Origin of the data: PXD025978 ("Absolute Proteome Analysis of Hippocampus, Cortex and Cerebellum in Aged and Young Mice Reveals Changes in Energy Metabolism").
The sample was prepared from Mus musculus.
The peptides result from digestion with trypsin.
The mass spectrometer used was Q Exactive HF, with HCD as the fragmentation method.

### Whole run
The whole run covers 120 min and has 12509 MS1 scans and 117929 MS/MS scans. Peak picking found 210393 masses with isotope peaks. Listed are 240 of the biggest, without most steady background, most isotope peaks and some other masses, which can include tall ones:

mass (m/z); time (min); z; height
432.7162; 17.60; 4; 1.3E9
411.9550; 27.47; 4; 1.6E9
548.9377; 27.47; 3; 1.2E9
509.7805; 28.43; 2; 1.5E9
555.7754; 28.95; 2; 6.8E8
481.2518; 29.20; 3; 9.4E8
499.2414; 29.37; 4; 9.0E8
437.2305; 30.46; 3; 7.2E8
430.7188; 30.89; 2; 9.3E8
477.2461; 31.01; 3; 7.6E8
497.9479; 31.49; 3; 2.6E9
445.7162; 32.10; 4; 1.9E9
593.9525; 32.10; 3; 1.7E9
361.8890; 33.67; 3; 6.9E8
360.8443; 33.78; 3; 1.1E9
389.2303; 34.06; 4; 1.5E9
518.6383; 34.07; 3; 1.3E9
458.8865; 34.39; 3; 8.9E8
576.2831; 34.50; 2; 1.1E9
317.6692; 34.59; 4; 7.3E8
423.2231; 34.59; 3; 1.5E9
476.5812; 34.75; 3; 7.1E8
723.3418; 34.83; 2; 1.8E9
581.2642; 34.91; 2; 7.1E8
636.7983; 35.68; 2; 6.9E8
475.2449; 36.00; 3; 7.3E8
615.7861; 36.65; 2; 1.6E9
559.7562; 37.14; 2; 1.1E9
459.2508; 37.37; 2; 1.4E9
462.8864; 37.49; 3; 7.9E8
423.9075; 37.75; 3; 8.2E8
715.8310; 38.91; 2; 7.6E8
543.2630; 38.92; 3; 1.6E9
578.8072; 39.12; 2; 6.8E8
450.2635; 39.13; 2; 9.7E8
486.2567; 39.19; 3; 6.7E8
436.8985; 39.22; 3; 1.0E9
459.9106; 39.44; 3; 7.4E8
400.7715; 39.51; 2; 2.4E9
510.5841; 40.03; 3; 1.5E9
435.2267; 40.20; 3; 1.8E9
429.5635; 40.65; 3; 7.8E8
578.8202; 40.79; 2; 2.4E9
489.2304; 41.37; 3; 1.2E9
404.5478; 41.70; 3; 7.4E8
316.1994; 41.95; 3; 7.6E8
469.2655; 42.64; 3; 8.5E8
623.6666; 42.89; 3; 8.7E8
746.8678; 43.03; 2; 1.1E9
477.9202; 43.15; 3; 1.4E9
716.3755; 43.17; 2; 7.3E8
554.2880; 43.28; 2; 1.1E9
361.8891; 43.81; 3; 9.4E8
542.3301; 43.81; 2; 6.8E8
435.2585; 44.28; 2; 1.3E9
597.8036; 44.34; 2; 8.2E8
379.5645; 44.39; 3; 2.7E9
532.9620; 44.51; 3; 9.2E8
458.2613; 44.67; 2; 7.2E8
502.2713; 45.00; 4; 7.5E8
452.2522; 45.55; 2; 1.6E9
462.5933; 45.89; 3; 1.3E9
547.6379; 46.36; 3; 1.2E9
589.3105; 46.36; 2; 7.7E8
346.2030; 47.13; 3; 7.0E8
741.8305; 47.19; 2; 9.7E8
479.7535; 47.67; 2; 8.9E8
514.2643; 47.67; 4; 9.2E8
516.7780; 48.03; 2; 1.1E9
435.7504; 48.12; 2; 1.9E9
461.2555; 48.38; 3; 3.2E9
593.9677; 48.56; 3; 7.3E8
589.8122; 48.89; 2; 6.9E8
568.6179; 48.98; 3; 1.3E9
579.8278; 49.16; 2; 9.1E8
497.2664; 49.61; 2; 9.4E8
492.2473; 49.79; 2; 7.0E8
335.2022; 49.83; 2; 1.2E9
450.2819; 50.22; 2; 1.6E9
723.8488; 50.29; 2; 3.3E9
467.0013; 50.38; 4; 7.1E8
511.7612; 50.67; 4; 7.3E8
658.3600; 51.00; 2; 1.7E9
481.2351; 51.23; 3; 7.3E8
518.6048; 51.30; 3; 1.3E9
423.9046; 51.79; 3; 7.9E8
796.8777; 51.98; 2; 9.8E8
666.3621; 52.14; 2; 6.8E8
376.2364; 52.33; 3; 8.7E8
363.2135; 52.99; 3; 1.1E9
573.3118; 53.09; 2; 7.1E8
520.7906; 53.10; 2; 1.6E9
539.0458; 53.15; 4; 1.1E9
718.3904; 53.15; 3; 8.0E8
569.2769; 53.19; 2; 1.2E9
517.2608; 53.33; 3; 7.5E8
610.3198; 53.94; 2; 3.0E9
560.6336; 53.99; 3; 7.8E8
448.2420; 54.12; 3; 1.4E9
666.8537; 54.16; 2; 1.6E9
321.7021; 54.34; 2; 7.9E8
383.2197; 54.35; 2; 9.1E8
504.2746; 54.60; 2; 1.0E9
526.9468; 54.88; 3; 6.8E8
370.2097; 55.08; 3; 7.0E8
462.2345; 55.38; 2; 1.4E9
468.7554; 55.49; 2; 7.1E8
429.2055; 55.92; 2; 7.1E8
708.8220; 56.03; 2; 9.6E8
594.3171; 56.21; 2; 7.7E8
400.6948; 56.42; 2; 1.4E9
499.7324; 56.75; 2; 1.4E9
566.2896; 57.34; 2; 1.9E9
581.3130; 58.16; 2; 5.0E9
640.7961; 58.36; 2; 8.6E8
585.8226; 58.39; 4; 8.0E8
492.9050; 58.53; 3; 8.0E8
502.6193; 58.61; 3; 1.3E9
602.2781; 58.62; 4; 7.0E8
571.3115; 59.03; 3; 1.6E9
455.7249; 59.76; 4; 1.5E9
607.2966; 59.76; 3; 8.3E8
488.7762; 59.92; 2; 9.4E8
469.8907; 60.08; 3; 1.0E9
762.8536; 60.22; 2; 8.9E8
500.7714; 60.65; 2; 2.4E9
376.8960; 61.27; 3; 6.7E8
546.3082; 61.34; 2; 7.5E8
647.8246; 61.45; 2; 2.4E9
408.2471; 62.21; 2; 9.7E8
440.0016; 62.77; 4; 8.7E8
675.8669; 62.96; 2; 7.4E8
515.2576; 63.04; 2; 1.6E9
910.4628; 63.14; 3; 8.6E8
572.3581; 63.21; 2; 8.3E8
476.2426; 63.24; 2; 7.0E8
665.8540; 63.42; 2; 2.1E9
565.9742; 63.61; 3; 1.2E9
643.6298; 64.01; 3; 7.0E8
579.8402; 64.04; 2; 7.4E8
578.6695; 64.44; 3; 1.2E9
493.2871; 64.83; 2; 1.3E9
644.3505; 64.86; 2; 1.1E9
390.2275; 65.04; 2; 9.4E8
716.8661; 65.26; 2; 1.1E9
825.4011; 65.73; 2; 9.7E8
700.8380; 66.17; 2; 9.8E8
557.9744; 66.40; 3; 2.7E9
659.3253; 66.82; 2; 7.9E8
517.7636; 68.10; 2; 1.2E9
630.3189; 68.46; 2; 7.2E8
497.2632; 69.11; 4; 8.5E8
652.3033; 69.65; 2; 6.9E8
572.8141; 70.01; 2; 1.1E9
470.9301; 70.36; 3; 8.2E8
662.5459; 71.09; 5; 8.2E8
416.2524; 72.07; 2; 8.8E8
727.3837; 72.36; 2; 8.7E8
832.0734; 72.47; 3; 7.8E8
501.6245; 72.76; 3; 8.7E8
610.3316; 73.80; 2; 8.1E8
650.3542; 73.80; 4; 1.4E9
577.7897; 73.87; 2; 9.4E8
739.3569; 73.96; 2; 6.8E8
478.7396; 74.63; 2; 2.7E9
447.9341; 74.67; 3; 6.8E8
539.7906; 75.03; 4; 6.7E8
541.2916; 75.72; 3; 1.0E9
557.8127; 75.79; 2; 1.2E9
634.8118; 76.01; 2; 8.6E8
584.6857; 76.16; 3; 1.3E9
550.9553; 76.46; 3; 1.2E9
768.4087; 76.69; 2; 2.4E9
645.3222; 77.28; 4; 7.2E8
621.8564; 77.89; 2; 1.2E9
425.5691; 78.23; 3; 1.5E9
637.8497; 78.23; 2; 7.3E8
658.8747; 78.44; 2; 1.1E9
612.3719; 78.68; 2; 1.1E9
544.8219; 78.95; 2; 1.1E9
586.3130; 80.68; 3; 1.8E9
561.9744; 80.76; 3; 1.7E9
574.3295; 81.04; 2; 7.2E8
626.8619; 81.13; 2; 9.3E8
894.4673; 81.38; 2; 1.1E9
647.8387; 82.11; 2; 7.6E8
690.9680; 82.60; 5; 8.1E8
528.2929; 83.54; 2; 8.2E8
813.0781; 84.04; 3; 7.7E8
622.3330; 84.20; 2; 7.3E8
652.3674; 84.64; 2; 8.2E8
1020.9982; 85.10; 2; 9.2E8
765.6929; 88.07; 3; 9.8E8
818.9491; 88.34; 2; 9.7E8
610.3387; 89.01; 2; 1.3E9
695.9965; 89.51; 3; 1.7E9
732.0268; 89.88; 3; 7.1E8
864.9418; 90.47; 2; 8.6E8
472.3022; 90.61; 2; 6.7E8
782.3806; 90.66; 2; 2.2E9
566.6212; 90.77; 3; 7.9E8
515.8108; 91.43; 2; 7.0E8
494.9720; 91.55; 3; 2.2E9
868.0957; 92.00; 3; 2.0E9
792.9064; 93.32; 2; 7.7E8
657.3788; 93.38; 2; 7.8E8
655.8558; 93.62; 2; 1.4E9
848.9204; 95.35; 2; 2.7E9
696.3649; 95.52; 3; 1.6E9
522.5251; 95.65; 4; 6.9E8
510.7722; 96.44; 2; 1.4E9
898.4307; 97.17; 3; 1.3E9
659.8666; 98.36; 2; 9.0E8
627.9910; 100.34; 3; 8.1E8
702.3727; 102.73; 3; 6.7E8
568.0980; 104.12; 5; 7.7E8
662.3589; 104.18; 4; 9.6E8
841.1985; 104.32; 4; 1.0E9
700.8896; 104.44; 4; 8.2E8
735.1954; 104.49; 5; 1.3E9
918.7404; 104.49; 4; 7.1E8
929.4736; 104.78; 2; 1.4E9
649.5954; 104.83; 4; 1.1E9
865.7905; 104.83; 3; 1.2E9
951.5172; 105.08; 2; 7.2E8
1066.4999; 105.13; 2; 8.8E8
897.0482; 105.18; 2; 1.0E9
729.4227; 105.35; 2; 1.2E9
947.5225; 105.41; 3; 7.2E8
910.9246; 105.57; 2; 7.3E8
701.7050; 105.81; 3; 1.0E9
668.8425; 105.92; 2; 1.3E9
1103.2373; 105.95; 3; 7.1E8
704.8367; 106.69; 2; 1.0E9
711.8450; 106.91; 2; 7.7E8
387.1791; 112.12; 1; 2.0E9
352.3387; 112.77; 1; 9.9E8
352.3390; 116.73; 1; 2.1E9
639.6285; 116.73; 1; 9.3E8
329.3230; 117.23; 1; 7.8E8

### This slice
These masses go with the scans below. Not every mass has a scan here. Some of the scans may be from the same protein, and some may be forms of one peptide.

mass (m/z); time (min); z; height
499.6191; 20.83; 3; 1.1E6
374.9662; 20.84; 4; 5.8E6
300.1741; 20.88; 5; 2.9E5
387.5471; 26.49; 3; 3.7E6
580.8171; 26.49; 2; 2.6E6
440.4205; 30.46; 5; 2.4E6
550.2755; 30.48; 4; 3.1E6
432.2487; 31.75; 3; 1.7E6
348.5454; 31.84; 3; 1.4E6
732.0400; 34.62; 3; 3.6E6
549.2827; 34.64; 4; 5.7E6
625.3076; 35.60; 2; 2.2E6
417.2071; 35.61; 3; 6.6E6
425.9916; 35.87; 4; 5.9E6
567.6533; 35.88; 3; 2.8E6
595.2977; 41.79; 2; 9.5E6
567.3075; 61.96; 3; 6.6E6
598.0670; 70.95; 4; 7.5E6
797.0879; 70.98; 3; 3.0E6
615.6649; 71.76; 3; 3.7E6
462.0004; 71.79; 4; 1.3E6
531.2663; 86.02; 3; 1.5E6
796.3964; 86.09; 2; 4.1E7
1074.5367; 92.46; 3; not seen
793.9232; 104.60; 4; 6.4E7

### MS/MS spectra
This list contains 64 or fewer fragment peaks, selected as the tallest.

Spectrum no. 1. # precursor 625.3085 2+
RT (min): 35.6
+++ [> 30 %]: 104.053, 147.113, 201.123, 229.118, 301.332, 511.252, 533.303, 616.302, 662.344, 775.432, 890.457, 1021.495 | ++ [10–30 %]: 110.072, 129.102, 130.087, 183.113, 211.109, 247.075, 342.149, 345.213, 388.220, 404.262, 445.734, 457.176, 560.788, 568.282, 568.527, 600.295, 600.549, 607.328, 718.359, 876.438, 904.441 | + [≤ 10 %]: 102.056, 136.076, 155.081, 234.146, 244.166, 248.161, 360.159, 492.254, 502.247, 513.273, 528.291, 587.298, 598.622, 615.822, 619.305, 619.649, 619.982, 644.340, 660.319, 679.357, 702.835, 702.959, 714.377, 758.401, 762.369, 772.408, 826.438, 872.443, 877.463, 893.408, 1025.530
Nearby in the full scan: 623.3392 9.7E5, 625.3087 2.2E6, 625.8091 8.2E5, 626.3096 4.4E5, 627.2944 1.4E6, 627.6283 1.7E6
Matched peaks: y1 at 147.113, y2 at 248.161, y3 at 404.262, y4 at 533.303, y5 at 662.344, y6 at 775.432, y6^2+ at 388.220, y7 at 890.457, y7^2+ at 445.734, y8 at 1021.495, y8^2+ at 511.252, y9^2+ at 560.788, b2 at 229.118, b3 at 360.159, y1-H2O at 129.102, y1-NH3 at 130.087, y5-H2O at 644.340, y6-NH3 at 758.401, y7-H2O at 872.443, y8-H2O^2+ at 502.247, b2-H2O at 211.109, b3-H2O at 342.149, b4-H2O at 457.176, a1 at 102.056, a2 at 201.123, precursor-H2O^2+ at 616.302, internal-MD at 247.075, immonium M at 104.053
Best hit: EVMDLEERTK
Chance of being right: 0.99

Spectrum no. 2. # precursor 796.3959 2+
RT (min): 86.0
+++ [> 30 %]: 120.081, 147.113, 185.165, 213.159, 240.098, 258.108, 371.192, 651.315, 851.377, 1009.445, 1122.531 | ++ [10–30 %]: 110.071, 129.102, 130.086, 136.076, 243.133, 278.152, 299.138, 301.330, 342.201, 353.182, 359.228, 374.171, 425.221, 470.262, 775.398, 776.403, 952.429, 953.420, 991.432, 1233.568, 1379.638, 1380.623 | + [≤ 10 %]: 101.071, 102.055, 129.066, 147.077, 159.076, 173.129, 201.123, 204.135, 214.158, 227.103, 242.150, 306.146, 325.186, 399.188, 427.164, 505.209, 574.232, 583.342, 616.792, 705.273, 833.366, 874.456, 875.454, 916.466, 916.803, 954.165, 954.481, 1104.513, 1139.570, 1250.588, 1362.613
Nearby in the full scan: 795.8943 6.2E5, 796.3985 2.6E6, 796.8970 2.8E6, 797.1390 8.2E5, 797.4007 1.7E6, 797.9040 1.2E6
Matched peaks: y1 at 147.113, y2 at 278.152, y3 at 425.221, y5 at 651.315, y7 at 851.377, y8 at 952.429, y9 at 1009.445, y10 at 1122.531, y11 at 1250.588, y12 at 1379.638, b2 at 213.159, b3 at 342.201, b4 at 470.262, b5 at 583.342, y1-H2O at 129.102, y1-NH3 at 130.086, y7-H2O at 833.366, y9-H2O at 991.432, y10-H2O at 1104.513, y11-NH3 at 1233.568, y11-H2O^2+ at 616.792, y12-NH3 at 1362.613, a2 at 185.165, internal-GT at 159.076, internal-PE at 227.103, internal-EQ-H2O at 240.098, internal-QL at 242.150, internal-IE at 243.133, internal-EQ at 258.108, internal-IEQ-H2O at 353.182, internal-IEQ at 371.192, internal-PEF at 374.171, internal-PCPE at 427.164, internal-PEFM at 505.209, internal-PCPEF at 574.232, internal-PCPEFM at 705.273, immonium Q at 101.071, immonium E at 102.055, immonium F at 120.081
Best hit: VIEQLGTPCPEFMK
Chance of being right: 0.99

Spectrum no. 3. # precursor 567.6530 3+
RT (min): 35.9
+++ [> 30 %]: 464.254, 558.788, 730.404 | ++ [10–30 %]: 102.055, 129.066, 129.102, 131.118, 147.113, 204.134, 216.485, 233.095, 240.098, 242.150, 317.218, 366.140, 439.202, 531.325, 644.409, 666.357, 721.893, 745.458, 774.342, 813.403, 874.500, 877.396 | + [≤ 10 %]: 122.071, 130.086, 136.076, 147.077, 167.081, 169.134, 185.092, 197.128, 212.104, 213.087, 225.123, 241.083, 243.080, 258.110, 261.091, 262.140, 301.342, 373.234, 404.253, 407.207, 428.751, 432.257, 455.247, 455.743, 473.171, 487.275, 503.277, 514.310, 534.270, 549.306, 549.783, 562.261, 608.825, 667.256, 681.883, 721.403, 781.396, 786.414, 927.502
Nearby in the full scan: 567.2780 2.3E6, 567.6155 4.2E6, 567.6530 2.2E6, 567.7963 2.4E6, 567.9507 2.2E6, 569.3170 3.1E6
Matched peaks: y1 at 147.113, y4 at 514.310, y11^2+ at 681.883, y12^2+ at 730.404, y12^3+ at 487.275, b2 at 242.150, y1-H2O at 129.102, y1-NH3 at 130.086, y12-H2O^2+ at 721.403, y12-NH3^2+ at 721.893, b2-NH3 at 225.123, immonium E at 102.055, immonium Y at 136.076
Best hit: LQPTVRTYVENRPK
Chance of being right: 0.90

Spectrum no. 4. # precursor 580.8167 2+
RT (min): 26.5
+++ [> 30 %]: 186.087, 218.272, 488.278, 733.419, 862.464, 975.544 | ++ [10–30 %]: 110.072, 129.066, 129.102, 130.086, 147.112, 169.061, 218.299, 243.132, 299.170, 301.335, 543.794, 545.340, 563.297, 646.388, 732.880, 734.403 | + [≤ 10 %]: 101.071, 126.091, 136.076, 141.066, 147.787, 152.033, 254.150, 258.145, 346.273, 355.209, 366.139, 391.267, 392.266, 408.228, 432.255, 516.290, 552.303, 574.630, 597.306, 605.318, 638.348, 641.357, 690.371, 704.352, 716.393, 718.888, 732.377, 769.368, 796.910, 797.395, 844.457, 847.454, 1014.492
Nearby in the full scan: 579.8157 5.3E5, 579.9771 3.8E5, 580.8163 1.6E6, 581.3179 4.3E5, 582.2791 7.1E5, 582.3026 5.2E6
Matched peaks: y1 at 147.112, y3 at 432.255, y4 at 545.340, y5 at 646.388, y6 at 733.419, y7 at 862.464, y8 at 975.544, y8^2+ at 488.278, y9^2+ at 552.303, b2 at 186.087, b3 at 299.170, y1-H2O at 129.102, y1-NH3 at 130.086, y2-H2O at 258.145, y6-NH3 at 716.393, y7-H2O at 844.457, y9-NH3^2+ at 543.794, b2-NH3 at 169.061, internal-LE at 243.132, immonium Q at 101.071
Best hit: GQLESTLREK
Chance of being right: 0.99

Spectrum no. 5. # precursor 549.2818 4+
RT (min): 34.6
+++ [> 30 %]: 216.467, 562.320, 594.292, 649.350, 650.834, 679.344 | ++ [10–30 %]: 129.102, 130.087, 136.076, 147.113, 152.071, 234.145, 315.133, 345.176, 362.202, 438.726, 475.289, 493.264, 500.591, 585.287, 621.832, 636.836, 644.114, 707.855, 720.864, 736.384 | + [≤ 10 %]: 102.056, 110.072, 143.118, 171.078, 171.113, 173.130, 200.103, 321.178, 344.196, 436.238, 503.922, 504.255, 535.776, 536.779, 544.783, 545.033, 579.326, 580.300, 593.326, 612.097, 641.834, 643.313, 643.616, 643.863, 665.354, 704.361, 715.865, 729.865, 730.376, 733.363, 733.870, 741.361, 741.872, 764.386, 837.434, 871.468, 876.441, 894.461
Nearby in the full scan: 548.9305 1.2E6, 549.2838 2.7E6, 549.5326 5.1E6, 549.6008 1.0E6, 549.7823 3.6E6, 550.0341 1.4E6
Matched peaks: y1 at 147.113, y2 at 234.145, y3 at 362.202, y4 at 475.289, y5 at 562.320, y6 at 649.350, y7 at 736.384, y8 at 837.434, y9 at 894.461, b9^2+ at 493.264, b11^2+ at 594.292, b12^2+ at 650.834, b13^2+ at 679.344, b14^2+ at 729.865, y1-H2O at 129.102, y1-NH3 at 130.087, y3-H2O at 344.196, y3-NH3 at 345.176, y9-H2O at 876.441, y9-H2O^2+ at 438.726, b11-H2O^2+ at 585.287, b12-H2O^2+ at 641.834, b14-H2O^2+ at 720.864, b15-H2O^2+ at 764.386, precursor-H2O^4+ at 544.783, precursor-NH3^4+ at 545.033, internal-GL-CO at 143.118, internal-GL at 171.113, internal-AQ at 200.103
Best hit: DGLRRAQSTDSLGTSSSLQSK
Chance of being right: 0.99

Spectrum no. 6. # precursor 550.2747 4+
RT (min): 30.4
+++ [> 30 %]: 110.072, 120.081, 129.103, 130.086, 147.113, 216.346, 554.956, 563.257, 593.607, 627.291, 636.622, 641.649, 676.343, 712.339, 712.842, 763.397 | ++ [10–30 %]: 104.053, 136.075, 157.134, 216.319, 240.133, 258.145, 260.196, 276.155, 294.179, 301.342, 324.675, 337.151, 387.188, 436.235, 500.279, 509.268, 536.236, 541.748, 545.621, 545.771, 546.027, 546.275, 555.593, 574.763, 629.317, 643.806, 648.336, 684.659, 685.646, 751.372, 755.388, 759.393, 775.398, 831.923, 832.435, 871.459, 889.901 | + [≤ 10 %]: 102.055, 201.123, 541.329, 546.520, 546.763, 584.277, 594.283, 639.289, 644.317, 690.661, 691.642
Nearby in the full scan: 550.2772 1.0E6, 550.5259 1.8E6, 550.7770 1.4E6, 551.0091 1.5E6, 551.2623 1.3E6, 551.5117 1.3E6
Matched peaks: y1 at 147.113, y2 at 276.155, y4 at 536.236, y5^2+ at 337.151, y10^2+ at 594.283, y11^2+ at 643.806, y12^2+ at 712.339, b4 at 563.257, b5 at 676.343, b6 at 775.398, b13^2+ at 763.397, b13^3+ at 509.268, b14^2+ at 831.923, b14^3+ at 554.956, b16^3+ at 641.649, b17^3+ at 684.659, y1-H2O at 129.103, y1-NH3 at 130.086, y2-H2O at 258.145, y3-H2O at 387.188, precursor-H2O^4+ at 545.771, precursor-NH3^4+ at 546.027, immonium E at 102.055, immonium M at 104.053, immonium H at 110.072, immonium Y at 136.075, precursor-NH3^4+ iso1 at 546.275, y12^2+ iso1 at 712.842
Best hit: YRENIVHVRTAADHMEEK
Chance of being right: 0.99

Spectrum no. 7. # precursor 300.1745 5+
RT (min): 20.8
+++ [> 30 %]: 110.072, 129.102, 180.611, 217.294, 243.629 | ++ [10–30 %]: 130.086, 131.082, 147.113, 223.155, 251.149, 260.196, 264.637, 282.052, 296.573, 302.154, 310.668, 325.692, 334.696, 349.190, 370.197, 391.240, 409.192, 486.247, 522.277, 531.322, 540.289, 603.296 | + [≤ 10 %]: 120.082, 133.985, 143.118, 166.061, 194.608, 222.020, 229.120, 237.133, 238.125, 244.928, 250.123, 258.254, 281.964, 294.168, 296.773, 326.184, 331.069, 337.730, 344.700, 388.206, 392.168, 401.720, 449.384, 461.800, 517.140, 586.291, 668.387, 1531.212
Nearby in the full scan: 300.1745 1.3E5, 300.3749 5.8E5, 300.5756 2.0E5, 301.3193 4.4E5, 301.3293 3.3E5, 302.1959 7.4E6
Matched peaks: y1 at 147.113, y2 at 260.196, y4 at 531.322, y5 at 668.387, y5^2+ at 334.696, y6^2+ at 391.240, b2 at 251.149, b3 at 388.206, b3^2+ at 194.608, b4^2+ at 238.125, b6 at 603.296, b6^2+ at 302.154, y1-H2O at 129.102, y1-NH3 at 130.086, y5-H2O^2+ at 325.692, y5-NH3^2+ at 326.184, b3-H2O at 370.197, b4-H2O^2+ at 229.120, b5-H2O^2+ at 264.637, a2 at 223.155, precursor-H2O^5+ at 296.573, precursor-NH3^5+ at 296.773, internal-HR at 294.168, internal-HRD at 409.192, internal-IHRD at 522.277, immonium H at 110.072
Best hit: HLHSAGIIHRDLK
Chance of being right: 0.99

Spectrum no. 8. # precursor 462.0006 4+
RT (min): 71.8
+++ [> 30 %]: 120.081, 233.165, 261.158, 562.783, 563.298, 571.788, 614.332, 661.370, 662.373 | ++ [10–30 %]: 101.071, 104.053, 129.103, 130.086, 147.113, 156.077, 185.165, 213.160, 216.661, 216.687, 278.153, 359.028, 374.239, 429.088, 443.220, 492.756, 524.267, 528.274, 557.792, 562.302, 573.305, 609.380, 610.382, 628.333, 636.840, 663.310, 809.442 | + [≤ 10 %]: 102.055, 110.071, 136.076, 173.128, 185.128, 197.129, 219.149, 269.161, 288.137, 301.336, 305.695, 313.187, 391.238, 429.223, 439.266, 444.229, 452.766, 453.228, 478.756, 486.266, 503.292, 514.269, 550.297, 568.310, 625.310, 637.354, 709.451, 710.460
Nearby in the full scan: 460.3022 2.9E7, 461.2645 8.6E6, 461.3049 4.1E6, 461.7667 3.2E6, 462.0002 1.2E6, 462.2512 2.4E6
Matched peaks: y1 at 147.113, y2 at 278.153, y3 at 391.238, b6^2+ at 443.220, b7^2+ at 492.756, b8^2+ at 528.274, b9^2+ at 571.788, b10^2+ at 628.333, y1-H2O at 129.103, y1-NH3 at 130.086, y5-NH3 at 573.305, b9-H2O^2+ at 562.783, internal-LQA at 313.187, internal-QAIM at 444.229, immonium Q at 101.071, immonium E at 102.055, immonium M at 104.053
Best hit: RQWREEVASLQAIMK
Chance of being right: 0.99
Apparently also in the isolation window: RISEQFTAMFR/3 at m/z 462.57, with y3 at 453.228, b4 at 486.266, y4 at 524.267, y5 at 625.310

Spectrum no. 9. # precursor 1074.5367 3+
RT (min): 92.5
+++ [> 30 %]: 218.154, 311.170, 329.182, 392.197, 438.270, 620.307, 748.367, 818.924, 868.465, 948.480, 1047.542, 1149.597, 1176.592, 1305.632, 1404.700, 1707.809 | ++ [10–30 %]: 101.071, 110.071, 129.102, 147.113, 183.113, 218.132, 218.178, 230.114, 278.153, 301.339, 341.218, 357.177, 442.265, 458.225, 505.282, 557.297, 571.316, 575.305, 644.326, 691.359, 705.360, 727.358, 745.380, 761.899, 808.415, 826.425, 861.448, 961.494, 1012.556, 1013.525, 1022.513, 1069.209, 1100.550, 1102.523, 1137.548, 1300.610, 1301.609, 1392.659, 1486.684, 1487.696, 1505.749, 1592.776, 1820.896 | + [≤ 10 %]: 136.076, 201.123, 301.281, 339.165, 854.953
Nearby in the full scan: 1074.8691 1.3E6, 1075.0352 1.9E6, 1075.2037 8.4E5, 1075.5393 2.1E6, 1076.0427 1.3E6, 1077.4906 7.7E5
Matched peaks: y1 at 147.113, y3 at 341.218, y4 at 438.270, y10 at 1022.513, y11 at 1137.548, y12 at 1300.610, y13 at 1486.684, b5 at 571.316, b9 at 1012.556, b10 at 1149.597, b10^2+ at 575.305, b12^2+ at 705.360, b13^2+ at 761.899, b14^2+ at 818.924, b15^2+ at 868.465, b16^2+ at 961.494, b18^2+ at 1100.550, b24^2+ at 1392.659, y1-H2O at 129.102, y6-NH3^2+ at 311.170, b13-NH3 at 1505.749, immonium Q at 101.071, immonium H at 110.071, immonium Y at 136.076, y12 iso1 at 1301.609, y13 iso1 at 1487.696
Best hit: RISVDEALQHPYINVWYDPSEAEAPPPK
Chance of being right: 0.90
Apparently also in the isolation window: VTQLDSTVEEVSLQDINMK/2 at m/z 1075.04, with b2 at 201.123, y2 at 278.153, b3 at 329.182, y3 at 392.197, b4 at 442.265, y4 at 505.282, y5 at 620.307, b6 at 644.326, y6 at 748.367, y7 at 861.448, y8 at 948.480, y9 at 1047.542, b10 at 1102.523, y10 at 1176.592, y11 at 1305.632, y12 at 1404.700, y14 at 1592.776, y15 at 1707.809, y16 at 1820.896

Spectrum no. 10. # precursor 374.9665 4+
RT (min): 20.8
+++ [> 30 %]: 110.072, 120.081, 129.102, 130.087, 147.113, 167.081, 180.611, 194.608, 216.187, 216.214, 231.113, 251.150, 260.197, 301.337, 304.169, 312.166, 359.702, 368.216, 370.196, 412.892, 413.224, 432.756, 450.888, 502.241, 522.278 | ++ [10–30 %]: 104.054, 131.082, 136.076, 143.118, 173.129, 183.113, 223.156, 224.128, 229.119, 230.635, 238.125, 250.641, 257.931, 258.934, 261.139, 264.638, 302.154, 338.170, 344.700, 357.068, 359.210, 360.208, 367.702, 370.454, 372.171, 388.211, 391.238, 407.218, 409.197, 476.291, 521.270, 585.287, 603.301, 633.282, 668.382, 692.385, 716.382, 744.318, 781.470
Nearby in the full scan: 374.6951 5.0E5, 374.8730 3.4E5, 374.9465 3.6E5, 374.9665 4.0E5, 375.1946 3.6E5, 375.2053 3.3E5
Same neutral mass as scan 7, in a different charge state and at about the same time. Shared peaks include that scan's b3^2+, b4^2+, b6, b6^2+, y1, y2, y5 and y6^2+.
Matched peaks: y1 at 147.113, y2 at 260.197, y5 at 668.382, y6 at 781.470, y6^2+ at 391.238, y8^2+ at 476.291, b2 at 251.150, b3 at 388.211, b3^2+ at 194.608, b4^2+ at 238.125, b6 at 603.301, b6^2+ at 302.154, b7 at 716.382, b11^3+ at 413.224, y1-H2O at 129.102, y1-NH3 at 130.087, b3-H2O at 370.196, b4-H2O^2+ at 229.119, b5-H2O^2+ at 264.638, b6-H2O at 585.287, a2 at 223.156, internal-HRD at 409.197, internal-IHRD at 522.278, immonium H at 110.072
Best hit: HLHSAGIIHRDLK
Chance of being right: 0.99

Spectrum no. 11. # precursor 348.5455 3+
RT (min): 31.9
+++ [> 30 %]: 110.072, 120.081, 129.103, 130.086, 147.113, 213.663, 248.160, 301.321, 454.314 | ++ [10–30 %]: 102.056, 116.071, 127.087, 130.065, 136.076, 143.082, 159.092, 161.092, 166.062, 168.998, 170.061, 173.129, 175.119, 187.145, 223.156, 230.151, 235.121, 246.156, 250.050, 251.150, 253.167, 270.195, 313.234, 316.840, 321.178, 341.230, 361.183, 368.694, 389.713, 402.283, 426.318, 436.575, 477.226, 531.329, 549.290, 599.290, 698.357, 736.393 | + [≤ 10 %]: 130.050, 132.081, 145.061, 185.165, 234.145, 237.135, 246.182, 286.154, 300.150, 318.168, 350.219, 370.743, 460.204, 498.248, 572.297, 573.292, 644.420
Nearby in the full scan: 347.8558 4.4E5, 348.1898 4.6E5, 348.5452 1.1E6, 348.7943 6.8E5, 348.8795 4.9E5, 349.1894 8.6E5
Matched peaks: y1 at 147.113, y2 at 248.160, y4 at 477.226, b2 at 270.195, b3 at 341.230, b4 at 454.314, y1-H2O at 129.103, y1-NH3 at 130.086, y2-H2O at 230.151, y2-NH3^2+ at 116.071, y4-NH3 at 460.204, y5-NH3 at 573.292, b2-NH3 at 253.167, b2-NH3^2+ at 127.087, a3 at 313.234, a4 at 426.318
Best hit: IRAILNDTK
Chance of being right: 0.99

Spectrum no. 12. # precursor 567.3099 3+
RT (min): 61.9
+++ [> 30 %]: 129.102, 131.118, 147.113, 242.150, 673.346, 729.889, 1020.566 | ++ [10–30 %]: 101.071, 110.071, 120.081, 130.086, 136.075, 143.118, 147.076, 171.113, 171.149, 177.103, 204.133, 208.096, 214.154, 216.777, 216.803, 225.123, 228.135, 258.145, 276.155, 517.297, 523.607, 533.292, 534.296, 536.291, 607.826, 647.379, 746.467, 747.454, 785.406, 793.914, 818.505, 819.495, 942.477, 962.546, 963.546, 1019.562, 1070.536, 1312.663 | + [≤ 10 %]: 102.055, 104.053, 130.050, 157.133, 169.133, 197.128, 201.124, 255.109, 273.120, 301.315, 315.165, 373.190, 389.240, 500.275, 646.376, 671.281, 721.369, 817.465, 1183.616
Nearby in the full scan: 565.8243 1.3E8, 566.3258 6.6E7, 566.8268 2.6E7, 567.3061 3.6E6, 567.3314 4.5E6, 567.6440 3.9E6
Matched peaks: y1 at 147.113, y2 at 276.155, y3 at 389.240, y4 at 517.297, y10^2+ at 607.826, y11^2+ at 673.346, y12^2+ at 729.889, y13^2+ at 793.914, b2 at 242.150, b10 at 1183.616, y1-H2O at 129.102, y1-NH3 at 130.086, y2-H2O at 258.145, y4-NH3 at 500.275, y12-NH3^2+ at 721.369, y13-NH3^2+ at 785.406, b2-NH3 at 225.123, a2 at 214.154, internal-QLM at 373.190, immonium Q at 101.071, immonium E at 102.055, immonium M at 104.053
Best hit: LQLMLRQANDQLEK
Chance of being right: 0.99

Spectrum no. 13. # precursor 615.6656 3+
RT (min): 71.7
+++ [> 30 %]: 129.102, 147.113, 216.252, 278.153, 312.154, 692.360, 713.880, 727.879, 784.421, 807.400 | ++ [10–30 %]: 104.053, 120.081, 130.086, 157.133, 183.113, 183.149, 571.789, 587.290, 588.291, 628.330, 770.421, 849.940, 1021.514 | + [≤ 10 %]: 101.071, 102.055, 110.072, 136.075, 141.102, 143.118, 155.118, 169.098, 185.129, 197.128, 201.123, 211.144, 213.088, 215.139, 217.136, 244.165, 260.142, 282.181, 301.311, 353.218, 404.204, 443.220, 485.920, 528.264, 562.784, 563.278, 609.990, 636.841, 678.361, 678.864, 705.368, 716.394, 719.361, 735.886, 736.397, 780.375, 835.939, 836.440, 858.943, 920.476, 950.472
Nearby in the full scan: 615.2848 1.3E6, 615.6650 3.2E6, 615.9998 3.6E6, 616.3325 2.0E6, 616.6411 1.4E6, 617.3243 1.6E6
The same neutral mass as scan 8, at another charge and at about the same time. Shared peaks include that scan's b6^2+, b9^2+, b10^2+, y1 and y2.
Matched peaks: y1 at 147.113, y2 at 278.153, b6^2+ at 443.220, b9^2+ at 571.789, b10^2+ at 628.330, b11^2+ at 692.360, b12^2+ at 727.879, b13^2+ at 784.421, b14^2+ at 849.940, y1-H2O at 129.102, y1-NH3 at 130.086, y2-H2O at 260.142, y12-H2O^2+ at 678.864, y14-H2O^2+ at 835.939, b9-H2O^2+ at 562.784, b9-NH3^2+ at 563.278, b12-NH3^2+ at 719.361, precursor-NH3^3+ at 609.990, internal-AI-CO at 157.133, internal-SL-H2O at 183.113, internal-AI at 185.129, internal-SL at 201.123, immonium Q at 101.071, immonium E at 102.055, immonium M at 104.053, y14-H2O^2+ iso1 at 836.440
Best hit: RQWREEVASLQAIMK
Chance of being right: 0.99

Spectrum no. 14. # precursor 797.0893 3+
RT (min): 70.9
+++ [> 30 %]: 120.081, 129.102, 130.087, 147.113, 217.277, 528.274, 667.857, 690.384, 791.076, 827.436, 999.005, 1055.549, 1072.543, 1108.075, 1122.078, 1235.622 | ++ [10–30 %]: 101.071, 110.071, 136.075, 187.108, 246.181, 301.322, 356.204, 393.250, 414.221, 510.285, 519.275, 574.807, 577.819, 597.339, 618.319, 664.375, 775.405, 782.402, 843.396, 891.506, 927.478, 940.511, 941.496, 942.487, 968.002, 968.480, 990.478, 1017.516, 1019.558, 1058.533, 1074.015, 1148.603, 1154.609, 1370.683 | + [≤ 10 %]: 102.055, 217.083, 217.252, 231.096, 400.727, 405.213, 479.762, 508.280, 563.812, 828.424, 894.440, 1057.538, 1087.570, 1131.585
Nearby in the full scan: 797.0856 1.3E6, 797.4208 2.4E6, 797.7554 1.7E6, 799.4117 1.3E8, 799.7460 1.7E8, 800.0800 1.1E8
Matched peaks: y1 at 147.113, y2 at 246.181, y3 at 393.250, y4 at 508.280, y5 at 664.375, y7 at 891.506, y8 at 1019.558, y8^2+ at 510.285, y9 at 1148.603, y9^2+ at 574.807, y10 at 1235.622, y10^2+ at 618.319, y11^2+ at 667.857, y17^2+ at 1017.516, b3 at 356.204, b5 at 597.339, b7 at 827.436, b7^2+ at 414.221, b8 at 940.511, b9 at 1055.549, b9^2+ at 528.274, b10 at 1154.609, b10^2+ at 577.819, b12 at 1370.683, b16^2+ at 941.496, b17^2+ at 999.005, b18^2+ at 1072.543, b19^2+ at 1122.078, y1-H2O at 129.102, y1-NH3 at 130.087, y6-NH3 at 775.405, y9-NH3 at 1131.585, b7-H2O^2+ at 405.213, b9-H2O^2+ at 519.275, b17-NH3^2+ at 990.478, precursor-H2O^3+ at 791.076, internal-VS at 187.108, internal-SE at 217.083, internal-TE at 231.096, immonium Q at 101.071, immonium E at 102.055, immonium F at 120.081
Best hit: AQRLQTELDVSEQVQRDFVK
Chance of being right: 0.99

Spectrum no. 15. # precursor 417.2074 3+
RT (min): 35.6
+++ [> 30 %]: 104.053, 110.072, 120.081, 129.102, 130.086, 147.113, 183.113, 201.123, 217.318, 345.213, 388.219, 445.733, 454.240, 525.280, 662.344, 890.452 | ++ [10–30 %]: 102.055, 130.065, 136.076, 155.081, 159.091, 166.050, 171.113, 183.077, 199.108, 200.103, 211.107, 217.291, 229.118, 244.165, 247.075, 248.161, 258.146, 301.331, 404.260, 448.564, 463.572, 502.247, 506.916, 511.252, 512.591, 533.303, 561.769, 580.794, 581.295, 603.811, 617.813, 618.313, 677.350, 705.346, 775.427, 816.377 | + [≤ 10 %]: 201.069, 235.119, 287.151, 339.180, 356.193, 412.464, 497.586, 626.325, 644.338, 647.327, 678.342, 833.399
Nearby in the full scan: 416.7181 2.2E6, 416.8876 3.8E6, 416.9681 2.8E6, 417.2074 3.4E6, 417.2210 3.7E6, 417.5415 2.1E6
The same neutral mass as scan 1, in a different charge state and at about the same time. The peaks in common include that scan's y3, y4, y5, y6, y6^2+, y7, y7^2+ and y8^2+.
Matched peaks: y1 at 147.113, y2 at 248.161, y3 at 404.260, y4 at 533.303, y5 at 662.344, y6 at 775.427, y6^2+ at 388.219, y7 at 890.452, y7^2+ at 445.733, y8^2+ at 511.252, b2 at 229.118, y1-H2O at 129.102, y1-NH3 at 130.086, y4-H2O^2+ at 258.146, y5-H2O at 644.338, y8-H2O^2+ at 502.247, b2-H2O at 211.107, a1 at 102.055, a2 at 201.123, immonium M at 104.053
Best hit: EVMDLEERTK
Chance of being right: 0.99

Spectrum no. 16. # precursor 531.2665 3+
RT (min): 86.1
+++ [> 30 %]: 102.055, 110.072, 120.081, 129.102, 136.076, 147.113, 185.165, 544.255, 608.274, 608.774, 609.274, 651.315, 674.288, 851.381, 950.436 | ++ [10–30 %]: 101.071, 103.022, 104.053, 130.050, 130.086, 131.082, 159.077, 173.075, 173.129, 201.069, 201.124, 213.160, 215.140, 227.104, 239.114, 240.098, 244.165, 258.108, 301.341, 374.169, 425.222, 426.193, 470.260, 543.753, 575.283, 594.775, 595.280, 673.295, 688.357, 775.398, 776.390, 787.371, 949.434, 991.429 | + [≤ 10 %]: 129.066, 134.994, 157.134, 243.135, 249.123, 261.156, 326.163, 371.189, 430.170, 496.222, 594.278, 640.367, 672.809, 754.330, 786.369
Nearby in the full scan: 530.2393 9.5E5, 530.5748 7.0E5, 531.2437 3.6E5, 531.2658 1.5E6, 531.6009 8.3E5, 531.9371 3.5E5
Same neutral mass as scan 2, in a different charge state and at about the same time. Shared peaks include that scan's b2, b4, y1, y3, y5 and y7.
Matched peaks: y1 at 147.113, y3 at 425.222, y5 at 651.315, y5^2+ at 326.163, y6 at 754.330, y7 at 851.381, y7^2+ at 426.193, b2 at 213.160, b4 at 470.260, b6 at 640.367, y1-H2O at 129.102, y1-NH3 at 130.086, y9-H2O at 991.429, y9-H2O^2+ at 496.222, a2 at 185.165, internal-IEQ at 371.189, internal-PEF at 374.169, immonium Q at 101.071, immonium E at 102.055, immonium M at 104.053, immonium F at 120.081
Best hit: VIEQLGTPCPEFMK
Chance of being right: 0.99

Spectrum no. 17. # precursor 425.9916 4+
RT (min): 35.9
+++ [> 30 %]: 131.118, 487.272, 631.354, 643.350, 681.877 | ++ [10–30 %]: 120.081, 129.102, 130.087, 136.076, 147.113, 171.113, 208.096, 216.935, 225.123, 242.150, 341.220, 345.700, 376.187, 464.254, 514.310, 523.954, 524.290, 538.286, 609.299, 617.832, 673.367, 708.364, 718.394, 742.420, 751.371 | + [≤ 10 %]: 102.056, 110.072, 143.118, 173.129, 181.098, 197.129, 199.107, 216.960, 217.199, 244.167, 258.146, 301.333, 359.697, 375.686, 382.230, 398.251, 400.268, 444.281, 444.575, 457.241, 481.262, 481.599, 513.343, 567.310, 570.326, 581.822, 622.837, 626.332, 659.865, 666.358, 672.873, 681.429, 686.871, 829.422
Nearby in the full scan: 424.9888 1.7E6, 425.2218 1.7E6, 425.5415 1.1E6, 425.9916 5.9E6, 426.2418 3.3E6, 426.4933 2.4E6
The same neutral mass as scan 3, in a different charge state and at about the same time. The peaks in common include that scan's b2, y1, y4, y11^2+ and y12^3+.
Matched peaks: y1 at 147.113, y2 at 244.167, y3 at 400.268, y4 at 514.310, y5 at 643.350, y6 at 742.420, y9^2+ at 581.822, y10^2+ at 631.354, y11^2+ at 681.877, y12^3+ at 487.272, b2 at 242.150, y1-H2O at 129.102, y1-NH3 at 130.087, y10-NH3^2+ at 622.837, y11-H2O^2+ at 672.873, y11-NH3^2+ at 673.367, b2-NH3 at 225.123, internal-PT-CO at 171.113, internal-PT-H2O at 181.098, internal-PT at 199.107, immonium E at 102.056, immonium Y at 136.076
Best hit: LQPTVRTYVENRPK
Chance of being right: 0.99

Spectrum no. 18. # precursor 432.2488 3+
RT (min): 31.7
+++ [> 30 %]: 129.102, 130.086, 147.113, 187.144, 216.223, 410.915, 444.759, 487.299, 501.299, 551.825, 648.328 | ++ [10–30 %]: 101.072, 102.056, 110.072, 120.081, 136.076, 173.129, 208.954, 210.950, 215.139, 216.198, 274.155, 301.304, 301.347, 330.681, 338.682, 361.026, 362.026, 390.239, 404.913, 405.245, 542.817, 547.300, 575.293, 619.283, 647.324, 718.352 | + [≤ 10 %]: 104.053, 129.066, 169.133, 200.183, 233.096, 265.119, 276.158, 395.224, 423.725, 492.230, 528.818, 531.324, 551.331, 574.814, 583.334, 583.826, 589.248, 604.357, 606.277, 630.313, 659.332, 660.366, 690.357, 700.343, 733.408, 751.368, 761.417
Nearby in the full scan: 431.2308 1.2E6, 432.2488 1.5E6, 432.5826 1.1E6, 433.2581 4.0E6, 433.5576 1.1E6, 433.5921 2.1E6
Matched peaks: y1 at 147.113, b4 at 547.300, b4^2+ at 274.155, b5^2+ at 338.682, b6^2+ at 395.224, b7^2+ at 444.759, b8^2+ at 501.299, b9^2+ at 574.814, y1-H2O at 129.102, y1-NH3 at 130.086, b5-NH3 at 659.332, precursor-CH4SO^3+ at 410.915, immonium E at 102.056, immonium M at 104.053, immonium Y at 136.076
Best hit: RAYRELVLM(ox)K
Chance of being right: 0.98

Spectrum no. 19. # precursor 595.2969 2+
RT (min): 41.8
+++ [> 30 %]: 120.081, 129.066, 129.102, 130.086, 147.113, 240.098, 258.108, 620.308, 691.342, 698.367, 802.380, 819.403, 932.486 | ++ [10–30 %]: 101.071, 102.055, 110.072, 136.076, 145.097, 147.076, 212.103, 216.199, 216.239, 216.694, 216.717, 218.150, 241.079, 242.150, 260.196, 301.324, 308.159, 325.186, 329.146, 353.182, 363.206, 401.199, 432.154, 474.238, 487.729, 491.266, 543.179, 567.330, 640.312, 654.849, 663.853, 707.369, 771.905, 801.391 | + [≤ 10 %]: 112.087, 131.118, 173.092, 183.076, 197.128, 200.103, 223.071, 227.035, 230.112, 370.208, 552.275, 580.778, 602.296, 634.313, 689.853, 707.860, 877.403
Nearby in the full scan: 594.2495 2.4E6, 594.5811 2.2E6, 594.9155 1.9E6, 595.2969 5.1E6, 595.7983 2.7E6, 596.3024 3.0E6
Matched peaks: y1 at 147.113, y2 at 260.196, y3 at 363.206, y4 at 491.266, y5 at 620.308, y6 at 691.342, y7 at 819.403, y8 at 932.486, b2 at 258.108, y1-H2O at 129.102, y1-NH3 at 130.086, y4-NH3 at 474.238, y5-H2O at 602.296, y7-H2O at 801.391, y7-NH3 at 802.380, y7-H2O^2+ at 401.199, b2-H2O at 240.098, b2-NH3 at 241.079, b3-H2O at 353.182, b5-H2O at 552.275, a1 at 102.055, a2 at 230.112, internal-QA at 200.103, internal-QI at 242.150, internal-QAE at 329.146, internal-QIQ at 370.208, internal-AEQC at 432.154, immonium Q at 101.071
Best hit: EQIQAEQCLK
Chance of being right: 0.99

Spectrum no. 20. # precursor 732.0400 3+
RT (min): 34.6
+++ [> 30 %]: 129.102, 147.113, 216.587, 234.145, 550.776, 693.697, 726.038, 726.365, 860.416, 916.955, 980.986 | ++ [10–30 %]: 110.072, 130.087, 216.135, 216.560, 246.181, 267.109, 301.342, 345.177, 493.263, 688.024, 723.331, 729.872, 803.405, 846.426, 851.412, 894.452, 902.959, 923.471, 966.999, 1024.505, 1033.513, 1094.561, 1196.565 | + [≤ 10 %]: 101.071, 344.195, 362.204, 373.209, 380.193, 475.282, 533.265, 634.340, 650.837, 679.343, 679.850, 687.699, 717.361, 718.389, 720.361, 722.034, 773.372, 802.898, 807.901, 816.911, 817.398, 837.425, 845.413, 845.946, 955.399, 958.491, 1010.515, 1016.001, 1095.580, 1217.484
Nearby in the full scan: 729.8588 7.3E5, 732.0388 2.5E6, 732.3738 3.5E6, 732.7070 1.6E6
The same neutral mass as scan 5, at another charge and at about the same time. The peaks in common include that scan's b13^2+, b14^2+, y1, y2, y3, y4, y8 and y9.
Matched peaks: y1 at 147.113, y2 at 234.145, y3 at 362.204, y4 at 475.282, y8 at 837.425, y9 at 894.452, y11 at 1094.561, y20^3+ at 693.697, b9^2+ at 493.263, b10^2+ at 550.776, b12^2+ at 650.837, b13^2+ at 679.343, b14^2+ at 729.872, b16^2+ at 816.911, b17^2+ at 860.416, b18^2+ at 916.955, b19^2+ at 980.986, b20^2+ at 1024.505, y1-H2O at 129.102, y1-NH3 at 130.087, y2-H2O at 216.135, y3-H2O at 344.195, y3-NH3 at 345.177, b16-H2O^2+ at 807.901, b17-H2O^2+ at 851.412, b20-NH3^2+ at 1016.001, precursor-H2O^3+ at 726.038, precursor-NH3^3+ at 726.365, immonium Q at 101.071, b13^2+ iso1 at 679.850
Best hit: DGLRRAQSTDSLGTSSSLQSK
Chance of being right: 0.99

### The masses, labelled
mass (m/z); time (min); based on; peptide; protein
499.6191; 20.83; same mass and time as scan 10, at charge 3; HLHSAGIIHRDLK; Mapk8 (or a close relative)
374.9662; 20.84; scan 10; HLHSAGIIHRDLK; Mapk8 (or a close relative)
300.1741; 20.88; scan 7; HLHSAGIIHRDLK; Mapk8 (or a close relative)
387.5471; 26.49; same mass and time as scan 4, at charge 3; GQLESTLREK; Rabep1
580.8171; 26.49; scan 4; GQLESTLREK; Rabep1
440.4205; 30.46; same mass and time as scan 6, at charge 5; YRENIVHVRTAADHMEEK; Rabep1
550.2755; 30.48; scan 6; YRENIVHVRTAADHMEEK; Rabep1
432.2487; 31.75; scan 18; RAYRELVLM(ox)K; Mapk8 (or a close relative)
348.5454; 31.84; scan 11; IRAILNDTK; Rabep1
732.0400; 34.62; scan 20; DGLRRAQSTDSLGTSSSLQSK; Rabep1
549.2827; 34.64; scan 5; DGLRRAQSTDSLGTSSSLQSK; Rabep1
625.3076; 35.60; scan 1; EVMDLEERTK; Mapk8
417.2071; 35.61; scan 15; EVMDLEERTK; Mapk8
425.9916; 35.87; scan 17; LQPTVRTYVENRPK; Mapk8
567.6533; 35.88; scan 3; LQPTVRTYVENRPK; Mapk8
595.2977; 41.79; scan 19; EQIQAEQCLK; Rabep1
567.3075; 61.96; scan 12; LQLMLRQANDQLEK; Rabep1
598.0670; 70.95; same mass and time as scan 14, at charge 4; AQRLQTELDVSEQVQRDFVK; Rabep1
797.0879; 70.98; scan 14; AQRLQTELDVSEQVQRDFVK; Rabep1
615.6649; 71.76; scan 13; RQWREEVASLQAIMK; Rabep1
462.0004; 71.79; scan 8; RQWREEVASLQAIMK; Rabep1
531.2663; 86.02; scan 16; VIEQLGTPCPEFMK; Mapk8 (or a close relative)
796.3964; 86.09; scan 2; VIEQLGTPCPEFMK; Mapk8 (or a close relative)
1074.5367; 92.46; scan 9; RISVDEALQHPYINVWYDPSEAEAPPPK; Mapk8
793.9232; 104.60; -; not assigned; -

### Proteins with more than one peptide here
- Scans 1, 2, 3, 7, 9, 10, 15, 16, 17 and 18: 6 peptides of Mitogen-activated protein kinase 8 (Mapk8, Q91Y86). These scans cover residues 69-78, 141-153, 237-250, 252-265, 309-336 and 359-368 of its 384 residues. 3 of the peptides could also come from a close relative.
- Scans 4, 5, 6, 8, 11, 12, 13, 14, 19 and 20: 8 peptides of Rab GTPase-binding effector protein 1 (Rabep1, O35551). These scans cover residues 108-122, 400-420, 560-573, 684-701, 711-720, 756-765, 804-823 and 844-852 of its 862 residues.